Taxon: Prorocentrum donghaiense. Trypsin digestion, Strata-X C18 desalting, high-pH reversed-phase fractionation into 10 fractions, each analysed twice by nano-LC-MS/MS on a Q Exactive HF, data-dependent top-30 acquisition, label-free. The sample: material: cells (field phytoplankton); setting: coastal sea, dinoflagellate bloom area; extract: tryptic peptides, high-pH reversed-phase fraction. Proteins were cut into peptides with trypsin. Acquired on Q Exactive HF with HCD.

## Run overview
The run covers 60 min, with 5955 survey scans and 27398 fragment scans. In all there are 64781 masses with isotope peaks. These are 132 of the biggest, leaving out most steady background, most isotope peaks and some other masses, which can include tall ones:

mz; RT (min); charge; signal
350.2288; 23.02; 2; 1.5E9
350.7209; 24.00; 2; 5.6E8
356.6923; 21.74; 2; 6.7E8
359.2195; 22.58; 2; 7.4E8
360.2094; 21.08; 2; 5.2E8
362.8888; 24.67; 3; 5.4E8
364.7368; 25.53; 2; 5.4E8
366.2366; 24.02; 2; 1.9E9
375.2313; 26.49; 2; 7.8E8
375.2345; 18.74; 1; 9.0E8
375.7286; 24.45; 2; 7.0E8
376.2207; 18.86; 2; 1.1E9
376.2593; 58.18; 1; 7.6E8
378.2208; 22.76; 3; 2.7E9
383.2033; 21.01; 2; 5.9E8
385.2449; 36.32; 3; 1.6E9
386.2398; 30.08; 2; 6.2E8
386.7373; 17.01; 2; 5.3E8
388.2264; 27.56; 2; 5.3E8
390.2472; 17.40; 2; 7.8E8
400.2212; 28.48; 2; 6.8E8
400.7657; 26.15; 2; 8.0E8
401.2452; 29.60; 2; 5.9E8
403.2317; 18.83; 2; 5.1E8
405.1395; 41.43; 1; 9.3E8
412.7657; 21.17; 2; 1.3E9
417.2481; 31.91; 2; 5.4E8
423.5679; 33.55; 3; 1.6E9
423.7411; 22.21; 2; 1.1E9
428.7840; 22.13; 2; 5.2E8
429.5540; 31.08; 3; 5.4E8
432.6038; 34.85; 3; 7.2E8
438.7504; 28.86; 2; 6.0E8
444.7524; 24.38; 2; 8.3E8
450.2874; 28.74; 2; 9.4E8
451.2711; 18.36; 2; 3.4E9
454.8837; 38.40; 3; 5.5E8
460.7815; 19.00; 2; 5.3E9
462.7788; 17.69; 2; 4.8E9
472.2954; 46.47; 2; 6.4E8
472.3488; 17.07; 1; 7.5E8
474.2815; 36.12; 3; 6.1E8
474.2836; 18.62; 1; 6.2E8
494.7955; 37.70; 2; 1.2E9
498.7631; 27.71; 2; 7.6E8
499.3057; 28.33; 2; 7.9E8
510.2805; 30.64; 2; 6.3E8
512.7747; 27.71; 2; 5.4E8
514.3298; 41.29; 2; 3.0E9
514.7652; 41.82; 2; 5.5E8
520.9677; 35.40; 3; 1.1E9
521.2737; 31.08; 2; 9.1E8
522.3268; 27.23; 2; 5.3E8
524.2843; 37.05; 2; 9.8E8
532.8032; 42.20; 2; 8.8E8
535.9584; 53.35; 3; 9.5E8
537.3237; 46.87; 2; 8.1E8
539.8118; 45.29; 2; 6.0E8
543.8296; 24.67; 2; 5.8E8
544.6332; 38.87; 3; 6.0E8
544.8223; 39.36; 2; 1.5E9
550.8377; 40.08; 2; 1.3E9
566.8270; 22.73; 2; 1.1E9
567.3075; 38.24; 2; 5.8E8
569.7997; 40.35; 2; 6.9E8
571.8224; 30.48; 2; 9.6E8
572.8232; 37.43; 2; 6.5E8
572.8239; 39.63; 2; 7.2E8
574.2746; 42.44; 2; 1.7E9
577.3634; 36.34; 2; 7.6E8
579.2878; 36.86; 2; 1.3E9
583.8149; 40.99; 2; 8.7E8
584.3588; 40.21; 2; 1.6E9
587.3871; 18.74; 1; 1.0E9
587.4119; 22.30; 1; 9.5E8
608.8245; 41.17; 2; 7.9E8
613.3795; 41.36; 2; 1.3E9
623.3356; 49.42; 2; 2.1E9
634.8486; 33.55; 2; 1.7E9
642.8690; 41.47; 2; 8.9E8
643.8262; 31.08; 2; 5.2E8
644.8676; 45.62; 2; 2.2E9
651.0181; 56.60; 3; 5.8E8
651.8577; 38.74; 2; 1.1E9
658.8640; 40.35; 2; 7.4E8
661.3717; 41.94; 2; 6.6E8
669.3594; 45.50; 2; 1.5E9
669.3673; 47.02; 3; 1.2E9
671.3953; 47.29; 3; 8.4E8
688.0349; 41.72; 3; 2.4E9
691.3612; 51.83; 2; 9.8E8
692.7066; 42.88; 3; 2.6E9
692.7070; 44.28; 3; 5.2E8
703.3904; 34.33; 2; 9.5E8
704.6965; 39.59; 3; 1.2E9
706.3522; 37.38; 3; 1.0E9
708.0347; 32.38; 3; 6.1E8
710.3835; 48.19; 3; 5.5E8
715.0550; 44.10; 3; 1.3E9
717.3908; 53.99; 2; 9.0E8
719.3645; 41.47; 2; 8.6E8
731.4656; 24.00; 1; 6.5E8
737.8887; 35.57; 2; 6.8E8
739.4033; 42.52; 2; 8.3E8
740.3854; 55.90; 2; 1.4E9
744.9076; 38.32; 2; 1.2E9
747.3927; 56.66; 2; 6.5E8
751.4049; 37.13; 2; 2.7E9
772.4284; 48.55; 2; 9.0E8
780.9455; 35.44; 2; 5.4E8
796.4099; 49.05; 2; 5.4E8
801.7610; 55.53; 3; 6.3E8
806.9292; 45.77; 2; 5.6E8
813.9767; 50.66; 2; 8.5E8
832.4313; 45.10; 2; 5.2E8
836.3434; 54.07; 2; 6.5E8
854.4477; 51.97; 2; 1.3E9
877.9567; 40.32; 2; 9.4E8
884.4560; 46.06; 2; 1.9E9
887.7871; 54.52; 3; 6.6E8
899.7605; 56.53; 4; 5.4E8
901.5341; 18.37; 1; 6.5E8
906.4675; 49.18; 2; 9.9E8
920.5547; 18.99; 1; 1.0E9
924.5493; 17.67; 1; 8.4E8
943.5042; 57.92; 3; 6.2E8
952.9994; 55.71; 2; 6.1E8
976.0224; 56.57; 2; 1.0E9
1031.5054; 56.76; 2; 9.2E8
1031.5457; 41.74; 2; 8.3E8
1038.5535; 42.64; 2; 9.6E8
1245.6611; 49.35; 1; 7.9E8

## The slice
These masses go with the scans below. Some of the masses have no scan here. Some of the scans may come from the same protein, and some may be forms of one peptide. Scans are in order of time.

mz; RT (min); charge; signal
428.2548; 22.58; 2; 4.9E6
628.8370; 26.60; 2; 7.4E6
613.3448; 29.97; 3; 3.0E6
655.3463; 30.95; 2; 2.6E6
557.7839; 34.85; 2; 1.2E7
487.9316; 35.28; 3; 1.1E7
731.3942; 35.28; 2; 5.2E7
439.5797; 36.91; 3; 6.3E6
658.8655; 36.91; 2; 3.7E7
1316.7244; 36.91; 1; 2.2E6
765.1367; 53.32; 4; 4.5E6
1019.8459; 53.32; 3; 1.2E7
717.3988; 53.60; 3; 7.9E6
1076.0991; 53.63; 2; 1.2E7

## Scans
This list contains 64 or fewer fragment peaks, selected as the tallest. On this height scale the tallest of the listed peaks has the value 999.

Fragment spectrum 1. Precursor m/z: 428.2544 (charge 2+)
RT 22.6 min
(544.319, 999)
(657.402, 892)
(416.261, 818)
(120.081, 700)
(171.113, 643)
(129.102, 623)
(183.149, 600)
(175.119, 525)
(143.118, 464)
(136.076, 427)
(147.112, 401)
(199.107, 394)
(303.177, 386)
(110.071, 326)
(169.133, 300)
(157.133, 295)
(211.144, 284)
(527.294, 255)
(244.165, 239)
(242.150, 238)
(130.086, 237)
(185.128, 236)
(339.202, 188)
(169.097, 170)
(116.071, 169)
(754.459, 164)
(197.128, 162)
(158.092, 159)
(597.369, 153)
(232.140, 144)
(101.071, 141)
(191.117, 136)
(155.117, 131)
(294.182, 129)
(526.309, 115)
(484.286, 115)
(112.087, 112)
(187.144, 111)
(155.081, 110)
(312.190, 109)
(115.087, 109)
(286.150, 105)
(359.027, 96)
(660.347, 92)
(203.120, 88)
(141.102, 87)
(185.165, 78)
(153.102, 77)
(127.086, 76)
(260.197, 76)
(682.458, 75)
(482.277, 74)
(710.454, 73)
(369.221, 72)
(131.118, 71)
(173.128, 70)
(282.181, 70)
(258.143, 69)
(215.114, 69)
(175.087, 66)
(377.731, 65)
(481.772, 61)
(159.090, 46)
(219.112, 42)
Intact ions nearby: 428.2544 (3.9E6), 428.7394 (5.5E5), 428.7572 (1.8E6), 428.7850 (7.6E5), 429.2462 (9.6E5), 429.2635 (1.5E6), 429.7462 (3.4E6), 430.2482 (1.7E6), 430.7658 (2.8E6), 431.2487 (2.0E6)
ID: TPLQIAGR
Estimated confidence: 0.99
From: Uncharacterized protein (PCOR1329_LOCUS8010, A0ABN9Q5J7, Prorocentrum cordatum)
Fragment annotation:
101.07: immonium Q
112.09: immonium R-17
157.13: int(IA-28)
158.09: y1-17
171.11: a2
175.12: y1
183.15: int(PL-28)
185.13: int(IA)
199.11: b2
211.14: int(PL)
215.11: y2-17
232.14: y2
242.15: int(LQ)
286.15: y3-17
294.18: b3-18
303.18: y3
312.19: b3
339.20: int(PLQ)
369.22: y7-17^2
377.73: y7^2
416.26: y4
527.29: y5-17
544.32: y5
657.40: y6
754.46: y7

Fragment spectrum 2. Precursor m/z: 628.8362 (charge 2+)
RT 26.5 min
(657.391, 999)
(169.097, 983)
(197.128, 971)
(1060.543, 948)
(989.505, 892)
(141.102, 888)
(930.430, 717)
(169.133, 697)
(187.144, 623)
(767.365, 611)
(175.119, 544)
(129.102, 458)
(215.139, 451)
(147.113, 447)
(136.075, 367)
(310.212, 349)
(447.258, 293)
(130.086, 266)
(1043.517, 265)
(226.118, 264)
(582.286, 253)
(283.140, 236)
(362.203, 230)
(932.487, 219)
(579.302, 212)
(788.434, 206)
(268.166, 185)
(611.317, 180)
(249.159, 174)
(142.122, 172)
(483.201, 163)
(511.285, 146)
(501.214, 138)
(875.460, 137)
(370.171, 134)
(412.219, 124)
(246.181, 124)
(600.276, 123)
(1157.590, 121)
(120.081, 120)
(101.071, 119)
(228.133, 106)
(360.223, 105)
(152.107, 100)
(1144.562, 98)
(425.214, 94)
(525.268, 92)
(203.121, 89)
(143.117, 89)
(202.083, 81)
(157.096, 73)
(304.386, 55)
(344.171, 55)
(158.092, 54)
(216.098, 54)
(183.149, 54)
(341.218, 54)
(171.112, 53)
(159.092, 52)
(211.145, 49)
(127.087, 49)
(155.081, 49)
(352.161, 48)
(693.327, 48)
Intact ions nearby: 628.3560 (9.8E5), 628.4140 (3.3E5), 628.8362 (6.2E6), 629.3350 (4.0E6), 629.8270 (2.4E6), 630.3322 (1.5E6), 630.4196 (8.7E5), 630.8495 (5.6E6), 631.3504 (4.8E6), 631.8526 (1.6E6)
ID: VPAGGSMPLSNVK
Estimated confidence: 0.99
From: HTH OST-type domain-containing protein (PCOR1329_LOCUS47063, A0ABN9UD74, Prorocentrum cordatum)
Fragment annotation:
129.10: y1-18
130.09: y1-17
141.10: int(PA-28)
147.11: y1
169.10: int(PA)
169.13: a2
183.15: int(PL-28)
197.13: b2
202.08: int(SN)
211.15: int(PL)
226.12: int(PAG)
246.18: y2
268.17: b3
283.14: int(PAGG)
360.22: y3
370.17: int(PAGGS)
412.22: int(PLSN)
447.26: y4
501.21: int(PAGGSM)
511.29: int(PLSNV)
579.30: y12^2
600.28: b7
657.39: y6
788.43: y7
875.46: y8
932.49: y9
989.51: y10
1043.52: y11-17
1060.54: y11
1157.59: y12

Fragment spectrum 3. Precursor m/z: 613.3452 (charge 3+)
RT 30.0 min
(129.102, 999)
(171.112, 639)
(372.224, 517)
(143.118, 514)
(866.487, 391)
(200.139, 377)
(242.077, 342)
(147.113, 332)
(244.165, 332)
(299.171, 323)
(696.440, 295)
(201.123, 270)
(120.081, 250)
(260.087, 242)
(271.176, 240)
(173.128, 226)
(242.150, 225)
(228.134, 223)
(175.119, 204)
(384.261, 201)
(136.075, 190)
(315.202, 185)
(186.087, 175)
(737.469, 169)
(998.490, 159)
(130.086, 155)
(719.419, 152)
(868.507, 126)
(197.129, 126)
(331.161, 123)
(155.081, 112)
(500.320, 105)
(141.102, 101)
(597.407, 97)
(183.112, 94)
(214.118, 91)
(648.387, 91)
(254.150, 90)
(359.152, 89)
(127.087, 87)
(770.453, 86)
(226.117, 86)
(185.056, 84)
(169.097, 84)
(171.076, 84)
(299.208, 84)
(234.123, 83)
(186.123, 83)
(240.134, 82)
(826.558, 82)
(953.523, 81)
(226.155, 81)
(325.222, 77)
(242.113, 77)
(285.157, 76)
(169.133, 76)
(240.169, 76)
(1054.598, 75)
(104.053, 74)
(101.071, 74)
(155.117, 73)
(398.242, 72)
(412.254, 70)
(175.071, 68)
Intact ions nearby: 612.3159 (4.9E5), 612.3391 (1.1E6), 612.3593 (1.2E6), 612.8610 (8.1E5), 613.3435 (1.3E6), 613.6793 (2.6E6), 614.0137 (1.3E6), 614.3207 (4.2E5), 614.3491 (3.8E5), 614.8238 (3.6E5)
ID: LGAGIVGGIEQM[+15.9949]PVKPGAK
Estimated confidence: 0.90
From: rRNA 2'-O-methyltransferase fibrillarin (PCOR1329_LOCUS57020, A0ABN9VE76, Prorocentrum cordatum)
Fragment annotation:
101.07: immonium Q
104.05: immonium M
129.10: y1-18
130.09: y1-17
143.12: a2
147.11: y1
171.11: b2
186.09: int(GAG)
200.14: y2-18
201.12: y2-17
214.12: int(VGG)
226.12: int(PGA)
228.13: int(GGI)
242.15: b3
271.18: a4
299.17: b4
325.22: int(PVK)
372.22: y4
384.26: a5
412.25: b5
500.32: y5
696.44: y7

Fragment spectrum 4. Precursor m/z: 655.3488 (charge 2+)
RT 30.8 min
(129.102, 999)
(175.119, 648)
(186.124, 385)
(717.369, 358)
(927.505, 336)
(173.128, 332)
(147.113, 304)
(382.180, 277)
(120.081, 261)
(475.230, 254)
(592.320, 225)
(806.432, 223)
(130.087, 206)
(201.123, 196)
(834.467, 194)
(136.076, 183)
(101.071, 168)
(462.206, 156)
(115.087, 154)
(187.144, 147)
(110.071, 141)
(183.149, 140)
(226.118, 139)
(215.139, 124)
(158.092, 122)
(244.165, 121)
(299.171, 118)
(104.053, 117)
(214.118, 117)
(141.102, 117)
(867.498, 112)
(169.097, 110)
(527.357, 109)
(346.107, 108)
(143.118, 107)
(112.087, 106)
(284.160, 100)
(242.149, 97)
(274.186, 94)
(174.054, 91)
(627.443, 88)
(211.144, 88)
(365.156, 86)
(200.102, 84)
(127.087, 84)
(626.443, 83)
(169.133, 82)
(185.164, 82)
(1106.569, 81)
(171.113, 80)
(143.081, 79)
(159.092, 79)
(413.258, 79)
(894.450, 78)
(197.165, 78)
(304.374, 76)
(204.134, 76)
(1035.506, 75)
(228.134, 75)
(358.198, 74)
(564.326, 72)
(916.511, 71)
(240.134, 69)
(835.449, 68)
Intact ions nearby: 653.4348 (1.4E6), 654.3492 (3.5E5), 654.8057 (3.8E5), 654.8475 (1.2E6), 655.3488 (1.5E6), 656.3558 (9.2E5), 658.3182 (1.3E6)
ID: KMMLTVSDVTGK
Estimated confidence: 0.75
From: Cation-transporting P-type ATPase C-terminal domain-containing protein (PCOR1329_LOCUS10785, A0ABN9QFA7, Prorocentrum cordatum), if the peptide is right
Fragment annotation:
104.05: immonium M
129.10: y1-18
130.09: y1-17
147.11: y1
186.12: y2-18
204.13: y2
806.43: y8
1106.57: b10

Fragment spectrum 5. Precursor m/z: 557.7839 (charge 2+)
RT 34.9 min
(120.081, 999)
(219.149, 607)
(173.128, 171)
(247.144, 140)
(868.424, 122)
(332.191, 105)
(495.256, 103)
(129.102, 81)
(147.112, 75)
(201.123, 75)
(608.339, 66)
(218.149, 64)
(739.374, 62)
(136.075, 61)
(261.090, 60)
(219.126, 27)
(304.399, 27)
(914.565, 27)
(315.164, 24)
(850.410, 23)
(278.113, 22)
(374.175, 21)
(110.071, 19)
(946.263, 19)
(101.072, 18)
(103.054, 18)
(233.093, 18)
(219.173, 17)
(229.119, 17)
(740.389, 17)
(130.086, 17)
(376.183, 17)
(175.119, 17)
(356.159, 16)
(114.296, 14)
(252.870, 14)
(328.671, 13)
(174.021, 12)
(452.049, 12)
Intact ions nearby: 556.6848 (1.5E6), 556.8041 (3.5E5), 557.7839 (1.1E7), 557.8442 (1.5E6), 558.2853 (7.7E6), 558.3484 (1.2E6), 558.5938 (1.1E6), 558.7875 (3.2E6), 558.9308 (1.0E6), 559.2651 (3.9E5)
ID: FVEMLYNAK
Estimated confidence: 0.99
From: Uncharacterized protein (PCOR1329_LOCUS16309, A0ABN9QZG9, Prorocentrum cordatum)
Fragment annotation:
120.08: immonium F
129.10: y1-18
130.09: y1-17
136.08: immonium Y
147.11: y1
201.12: y2-17
218.15: y2
219.15: a2
229.12: int(VE)
233.09: int(EM-28)
247.14: b2
261.09: int(EM)
278.11: int(YN)
315.16: y3-17
332.19: y3
374.18: int(EML)
376.18: b3
495.26: y4
608.34: y5
739.37: y6
850.41: y7-18
868.42: y7

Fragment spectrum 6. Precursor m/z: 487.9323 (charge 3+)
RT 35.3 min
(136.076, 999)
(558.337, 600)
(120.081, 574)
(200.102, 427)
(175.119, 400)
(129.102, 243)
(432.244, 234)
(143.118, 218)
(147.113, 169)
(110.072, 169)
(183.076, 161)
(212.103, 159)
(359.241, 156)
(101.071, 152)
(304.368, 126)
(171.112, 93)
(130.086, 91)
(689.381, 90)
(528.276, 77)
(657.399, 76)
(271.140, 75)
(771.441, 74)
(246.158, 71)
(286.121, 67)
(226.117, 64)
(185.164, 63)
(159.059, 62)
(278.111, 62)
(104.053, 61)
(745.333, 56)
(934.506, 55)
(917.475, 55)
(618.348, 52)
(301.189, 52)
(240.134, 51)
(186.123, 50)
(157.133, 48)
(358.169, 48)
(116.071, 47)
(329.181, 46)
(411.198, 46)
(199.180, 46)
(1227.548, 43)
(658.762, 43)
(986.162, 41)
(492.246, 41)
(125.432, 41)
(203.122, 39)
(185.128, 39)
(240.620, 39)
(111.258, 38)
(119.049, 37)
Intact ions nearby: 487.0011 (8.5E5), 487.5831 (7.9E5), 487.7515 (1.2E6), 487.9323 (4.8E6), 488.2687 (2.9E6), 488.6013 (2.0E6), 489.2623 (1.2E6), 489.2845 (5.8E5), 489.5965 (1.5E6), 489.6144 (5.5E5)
ID: AQASAVYNVAQLAR
Estimated confidence: 0.99
From: CBS domain-containing protein (PCOR1329_LOCUS65807, A0ABN9WBI3, Prorocentrum cordatum)
Fragment annotation:
101.07: immonium Q
136.08: immonium Y
143.12: int(AV-28)
157.13: int(LA-28)
171.11: int(AV)
175.12: y1
183.08: b2-17
185.13: int(LA)
200.10: b2
246.16: y2
271.14: b3
278.11: int(YN)
329.18: int(ASAV)
358.17: b4
359.24: y3
411.20: b5-18
528.28: b6
558.34: y5
657.40: y6
771.44: y7
917.48: y8-17
934.51: y8

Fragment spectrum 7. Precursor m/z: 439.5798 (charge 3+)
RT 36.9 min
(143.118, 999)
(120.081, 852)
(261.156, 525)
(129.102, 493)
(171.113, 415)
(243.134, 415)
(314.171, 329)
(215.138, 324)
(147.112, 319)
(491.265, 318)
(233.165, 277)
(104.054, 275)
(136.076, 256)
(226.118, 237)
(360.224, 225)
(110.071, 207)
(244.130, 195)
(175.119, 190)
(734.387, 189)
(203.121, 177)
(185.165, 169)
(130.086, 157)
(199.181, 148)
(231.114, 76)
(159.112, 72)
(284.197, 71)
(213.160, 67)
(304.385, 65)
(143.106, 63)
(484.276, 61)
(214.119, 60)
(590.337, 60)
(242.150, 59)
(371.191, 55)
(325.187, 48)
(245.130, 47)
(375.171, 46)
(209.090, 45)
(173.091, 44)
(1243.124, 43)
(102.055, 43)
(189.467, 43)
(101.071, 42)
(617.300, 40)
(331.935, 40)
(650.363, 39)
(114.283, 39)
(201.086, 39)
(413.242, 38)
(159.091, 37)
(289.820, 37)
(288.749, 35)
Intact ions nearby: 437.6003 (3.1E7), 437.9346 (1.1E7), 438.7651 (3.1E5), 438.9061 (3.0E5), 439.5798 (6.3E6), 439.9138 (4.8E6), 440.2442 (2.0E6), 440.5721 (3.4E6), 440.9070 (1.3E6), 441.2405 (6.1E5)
ID: AVLEAVGSVMVNK
Estimated confidence: 0.99
From: Serine hydroxymethyltransferase (PCOR1329_LOCUS23463, A0ABN9RSZ7, Prorocentrum cordatum)
Fragment annotation:
102.06: immonium E
104.05: immonium M
129.10: y1-18
130.09: y1-17
143.12: a2
147.11: y1
171.11: b2
173.09: int(EA-28)
185.17: int(VL-28)
201.09: int(EA)
203.12: int(VM-28)
213.16: int(VL)
214.12: int(VN)
215.14: int(LE-28)
231.11: int(VM)
243.13: int(LE)
244.13: y2-17
261.16: y2
284.20: b3
314.17: int(LEA)
360.22: y3
375.17: int(GSVM)
413.24: b4
484.28: b5
491.27: y4
590.34: y5
734.39: y7

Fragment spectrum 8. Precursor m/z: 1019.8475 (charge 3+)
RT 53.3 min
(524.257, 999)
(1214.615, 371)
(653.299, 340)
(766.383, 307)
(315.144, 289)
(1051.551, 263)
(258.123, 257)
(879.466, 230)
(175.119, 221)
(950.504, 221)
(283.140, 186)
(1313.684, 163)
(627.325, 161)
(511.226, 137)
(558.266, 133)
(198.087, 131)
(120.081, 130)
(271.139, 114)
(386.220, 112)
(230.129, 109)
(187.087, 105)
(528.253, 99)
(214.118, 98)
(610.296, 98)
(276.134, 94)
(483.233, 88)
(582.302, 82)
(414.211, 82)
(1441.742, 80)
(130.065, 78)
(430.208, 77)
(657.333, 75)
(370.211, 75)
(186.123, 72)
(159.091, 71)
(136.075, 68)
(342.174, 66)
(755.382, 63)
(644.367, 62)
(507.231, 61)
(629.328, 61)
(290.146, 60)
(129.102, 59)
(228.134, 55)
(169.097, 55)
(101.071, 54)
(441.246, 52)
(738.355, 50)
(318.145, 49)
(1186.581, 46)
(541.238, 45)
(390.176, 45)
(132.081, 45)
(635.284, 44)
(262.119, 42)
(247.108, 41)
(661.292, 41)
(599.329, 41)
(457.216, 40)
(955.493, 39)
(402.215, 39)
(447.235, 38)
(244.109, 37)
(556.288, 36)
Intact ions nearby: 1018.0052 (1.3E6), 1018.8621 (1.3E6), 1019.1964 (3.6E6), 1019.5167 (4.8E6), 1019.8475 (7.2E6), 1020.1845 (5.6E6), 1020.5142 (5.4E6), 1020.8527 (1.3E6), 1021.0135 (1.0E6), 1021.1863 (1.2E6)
ID: AWGVNVQSLSGSPANFQVYTALLEPHDR at M+1
Estimated confidence: 0.95
From: Serine hydroxymethyltransferase (PCOR1329_LOCUS23463, A0ABN9RSZ7, Prorocentrum cordatum)
Fragment annotation:
101.07: immonium Q
120.08: immonium F
136.08: immonium Y
159.09: immonium W
169.10: int(PA)
175.12: y1
186.12: int(VN-28)
214.12: int(VN)
228.13: int(VQ)
230.13: a2
244.11: int(WG)
258.12: b2
262.12: int(NF)
271.14: int(GVN)
276.13: int(FQ)
283.14: int(PAN)
290.15: y2
315.14: b3
318.15: y5-18^2
342.17: int(NVQ)
370.21: int(GVNV)
386.22: a4
390.18: int(NFQ)
414.21: b4
430.21: int(PANF)
441.25: int(VNVQ)
457.22: int(WGVN)
507.23: y4-17
511.23: b5-17
524.26: y4
528.25: b5
558.27: int(PANFQ)
599.33: a6
610.30: b6-17
627.33: b6
635.28: y5-18
653.30: y5
657.33: int(PANFQV)
738.36: b7-17
755.38: b7
766.38: y6
879.47: y7
950.50: y8
955.49: b9
1051.55: y9
1186.58: b12
1214.62: y10
1313.68: y11
1441.74: y12

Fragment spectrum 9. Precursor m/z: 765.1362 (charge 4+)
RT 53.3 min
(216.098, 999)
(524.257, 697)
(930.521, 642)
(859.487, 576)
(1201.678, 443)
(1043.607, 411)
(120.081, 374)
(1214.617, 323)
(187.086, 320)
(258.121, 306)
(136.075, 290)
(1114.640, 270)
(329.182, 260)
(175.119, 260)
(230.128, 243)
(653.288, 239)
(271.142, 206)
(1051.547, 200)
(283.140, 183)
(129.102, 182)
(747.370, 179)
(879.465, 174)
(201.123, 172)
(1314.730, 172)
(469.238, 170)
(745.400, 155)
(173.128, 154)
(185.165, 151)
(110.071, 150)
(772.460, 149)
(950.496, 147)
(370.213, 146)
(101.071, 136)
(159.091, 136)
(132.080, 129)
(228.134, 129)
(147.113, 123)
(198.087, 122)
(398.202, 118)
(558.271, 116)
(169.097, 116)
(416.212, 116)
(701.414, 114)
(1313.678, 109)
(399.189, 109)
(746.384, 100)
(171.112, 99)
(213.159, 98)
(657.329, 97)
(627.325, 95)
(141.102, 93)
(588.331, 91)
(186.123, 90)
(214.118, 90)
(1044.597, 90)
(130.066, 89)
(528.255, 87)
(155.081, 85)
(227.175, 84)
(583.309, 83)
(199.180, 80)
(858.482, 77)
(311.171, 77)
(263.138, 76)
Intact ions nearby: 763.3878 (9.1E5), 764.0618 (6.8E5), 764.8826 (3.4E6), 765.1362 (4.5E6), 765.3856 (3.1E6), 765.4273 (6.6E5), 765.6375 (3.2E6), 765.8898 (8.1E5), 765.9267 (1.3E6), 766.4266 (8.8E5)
ID: AWGVNVQSLSGSPANFQVYTALLEPHDR at M+1
Estimated confidence: 0.85
From: Serine hydroxymethyltransferase (PCOR1329_LOCUS23463, A0ABN9RSZ7, Prorocentrum cordatum)
Fragment annotation:
101.07: immonium Q
110.07: immonium H
120.08: immonium F
136.08: immonium Y
159.09: immonium W
175.12: y1
230.13: a2
258.12: b2
283.14: int(PAN)
311.17: int(QSL-18)
329.18: int(QSL)
416.21: int(QSLS)
524.26: y4
528.26: b5
627.33: b6
653.29: y5
657.33: int(PANFQV)
879.47: y7
950.50: y8
1051.55: y9
1214.62: y10
1313.68: y11

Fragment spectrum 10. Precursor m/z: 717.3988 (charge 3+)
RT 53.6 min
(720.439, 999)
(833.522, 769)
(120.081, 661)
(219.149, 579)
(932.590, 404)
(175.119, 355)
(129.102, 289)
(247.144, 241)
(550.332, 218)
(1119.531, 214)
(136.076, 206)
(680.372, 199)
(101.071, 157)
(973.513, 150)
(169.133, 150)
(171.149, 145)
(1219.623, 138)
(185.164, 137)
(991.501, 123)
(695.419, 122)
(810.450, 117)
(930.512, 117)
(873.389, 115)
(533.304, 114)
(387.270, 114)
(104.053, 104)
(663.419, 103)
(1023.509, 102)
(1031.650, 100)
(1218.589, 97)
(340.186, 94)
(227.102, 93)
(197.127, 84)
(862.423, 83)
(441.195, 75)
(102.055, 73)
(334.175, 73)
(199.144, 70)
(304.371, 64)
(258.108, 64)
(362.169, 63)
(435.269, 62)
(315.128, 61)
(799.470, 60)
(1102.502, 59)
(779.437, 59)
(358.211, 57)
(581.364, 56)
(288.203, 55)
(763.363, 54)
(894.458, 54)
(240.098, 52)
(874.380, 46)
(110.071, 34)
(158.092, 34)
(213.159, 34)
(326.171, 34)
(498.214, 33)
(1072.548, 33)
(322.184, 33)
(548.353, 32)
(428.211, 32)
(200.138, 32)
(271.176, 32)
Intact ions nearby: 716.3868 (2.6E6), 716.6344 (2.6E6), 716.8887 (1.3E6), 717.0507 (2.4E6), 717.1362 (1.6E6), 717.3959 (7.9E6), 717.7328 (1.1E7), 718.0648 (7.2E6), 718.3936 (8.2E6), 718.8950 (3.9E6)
ID: VFDTDKGVEQVVLGLYVIR
Estimated confidence: 0.99
From: U6 snRNA-associated Sm-like protein LSm8 (LSM8, A0ABN9VUF6, Prorocentrum cordatum)
Fragment annotation:
101.07: immonium Q
102.06: immonium E
120.08: immonium F
136.08: immonium Y
158.09: y1-17
171.15: int(VV-28)
175.12: y1
185.16: int(VL-28)
199.14: int(VV)
213.16: int(VL)
219.15: a2
240.10: int(EQ-18)
247.14: b2
258.11: int(EQ)
271.18: y2-17
288.20: y2
334.18: a3
362.17: b3
387.27: y3
533.30: y4-17
550.33: y4
663.42: y5
720.44: y6
763.36: b7
833.52: y7
862.42: b8
932.59: y8
1031.65: y9
1102.50: b10-17
1119.53: b10
1218.59: b11

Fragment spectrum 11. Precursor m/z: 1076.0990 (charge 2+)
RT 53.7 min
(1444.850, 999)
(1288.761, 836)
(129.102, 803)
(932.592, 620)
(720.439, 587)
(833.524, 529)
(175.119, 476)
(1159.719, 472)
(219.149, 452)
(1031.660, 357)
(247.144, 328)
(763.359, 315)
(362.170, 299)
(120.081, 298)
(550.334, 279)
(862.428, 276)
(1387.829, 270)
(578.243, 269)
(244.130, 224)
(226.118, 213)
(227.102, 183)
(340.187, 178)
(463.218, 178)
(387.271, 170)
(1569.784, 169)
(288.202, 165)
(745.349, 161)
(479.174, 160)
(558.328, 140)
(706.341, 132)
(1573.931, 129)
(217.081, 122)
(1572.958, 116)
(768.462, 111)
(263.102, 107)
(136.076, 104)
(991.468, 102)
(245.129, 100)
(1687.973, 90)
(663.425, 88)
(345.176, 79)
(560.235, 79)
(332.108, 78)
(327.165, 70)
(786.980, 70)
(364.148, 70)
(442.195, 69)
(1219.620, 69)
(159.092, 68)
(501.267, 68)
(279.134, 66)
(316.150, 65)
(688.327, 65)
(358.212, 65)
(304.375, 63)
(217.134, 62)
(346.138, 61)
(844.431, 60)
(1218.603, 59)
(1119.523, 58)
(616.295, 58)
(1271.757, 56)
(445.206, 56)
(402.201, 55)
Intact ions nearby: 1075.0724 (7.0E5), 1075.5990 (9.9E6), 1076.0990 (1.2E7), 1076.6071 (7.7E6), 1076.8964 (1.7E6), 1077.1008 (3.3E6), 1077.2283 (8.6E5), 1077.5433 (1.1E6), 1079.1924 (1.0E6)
ID: VFDTDKGVEQVVLGLYVIR at M+1
Estimated confidence: 0.99
From: U6 snRNA-associated Sm-like protein LSm8 (LSM8, A0ABN9VUF6, Prorocentrum cordatum)
Fragment annotation:
120.08: immonium F
136.08: immonium Y
175.12: y1
217.08: int(DT)
219.15: a2
244.13: int(DK)
247.14: b2
263.10: int(FD)
288.20: y2
327.17: int(TDK-18)
332.11: int(DTD)
345.18: int(TDK)
346.14: int(FDT-18)
362.17: b3
364.15: int(FDT)
387.27: y3
402.20: int(TDKG)
445.21: b4-18
463.22: b4
479.17: int(FDTD)
550.33: y4
560.24: b5-18
578.24: b5
663.43: y5
688.33: b6-18
706.34: b6
720.44: y6
745.35: b7-18
763.36: b7
786.98: y14^2
833.52: y7
862.43: b8
932.59: y8
991.47: b9
1031.66: y9
1119.52: b10
1159.72: y10
1218.60: b11
1288.76: y11
1387.83: y12
1444.85: y13
1572.96: y14
1687.97: y15

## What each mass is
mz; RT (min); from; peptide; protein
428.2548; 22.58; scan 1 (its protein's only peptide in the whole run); TPLQIAGR; Uncharacterized protein (A0ABN9Q5J7) (rests on one peptide)
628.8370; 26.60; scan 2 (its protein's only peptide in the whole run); VPAGGSMPLSNVK; HTH OST-type domain-containing protein (A0ABN9UD74) (rests on one peptide)
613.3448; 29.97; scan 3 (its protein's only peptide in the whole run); LGAGIVGGIEQM[+15.9949]PVKPGAK; rRNA 2'-O-methyltransferase fibrillarin (A0ABN9VE76) (rests on one peptide)
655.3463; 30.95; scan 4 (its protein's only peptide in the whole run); KMMLTVSDVTGK (uncertain); Cation-transporting P-type ATPase C-terminal domain-containing protein (A0ABN9QFA7), if the peptide is right (rests on one peptide)
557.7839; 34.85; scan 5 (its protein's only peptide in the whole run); FVEMLYNAK; Uncharacterized protein (A0ABN9QZG9) (rests on one peptide)
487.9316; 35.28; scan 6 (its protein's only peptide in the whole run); AQASAVYNVAQLAR; CBS domain-containing protein (A0ABN9WBI3) (rests on one peptide)
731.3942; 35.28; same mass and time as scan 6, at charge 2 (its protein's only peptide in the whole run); AQASAVYNVAQLAR; CBS domain-containing protein (A0ABN9WBI3) (rests on one peptide)
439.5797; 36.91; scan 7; AVLEAVGSVMVNK; Serine hydroxymethyltransferase (A0ABN9RSZ7)
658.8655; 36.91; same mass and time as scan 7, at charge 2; AVLEAVGSVMVNK; Serine hydroxymethyltransferase (A0ABN9RSZ7)
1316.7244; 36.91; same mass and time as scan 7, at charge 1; AVLEAVGSVMVNK; Serine hydroxymethyltransferase (A0ABN9RSZ7)
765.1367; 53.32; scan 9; AWGVNVQSLSGSPANFQVYTALLEPHDR at M+1; Serine hydroxymethyltransferase (A0ABN9RSZ7)
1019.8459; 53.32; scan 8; AWGVNVQSLSGSPANFQVYTALLEPHDR at M+1; Serine hydroxymethyltransferase (A0ABN9RSZ7)
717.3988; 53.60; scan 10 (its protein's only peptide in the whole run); VFDTDKGVEQVVLGLYVIR; LSM8 (rests on one peptide)
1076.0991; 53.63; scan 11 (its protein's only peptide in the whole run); VFDTDKGVEQVVLGLYVIR at M+1; LSM8 (rests on one peptide)

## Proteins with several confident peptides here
- Scans 7, 8 and 9: 2 peptides of Serine hydroxymethyltransferase (PCOR1329_LOCUS23463, A0ABN9RSZ7, Prorocentrum cordatum). These scans cover residues 75-87 and 125-152 of its 1030 residues.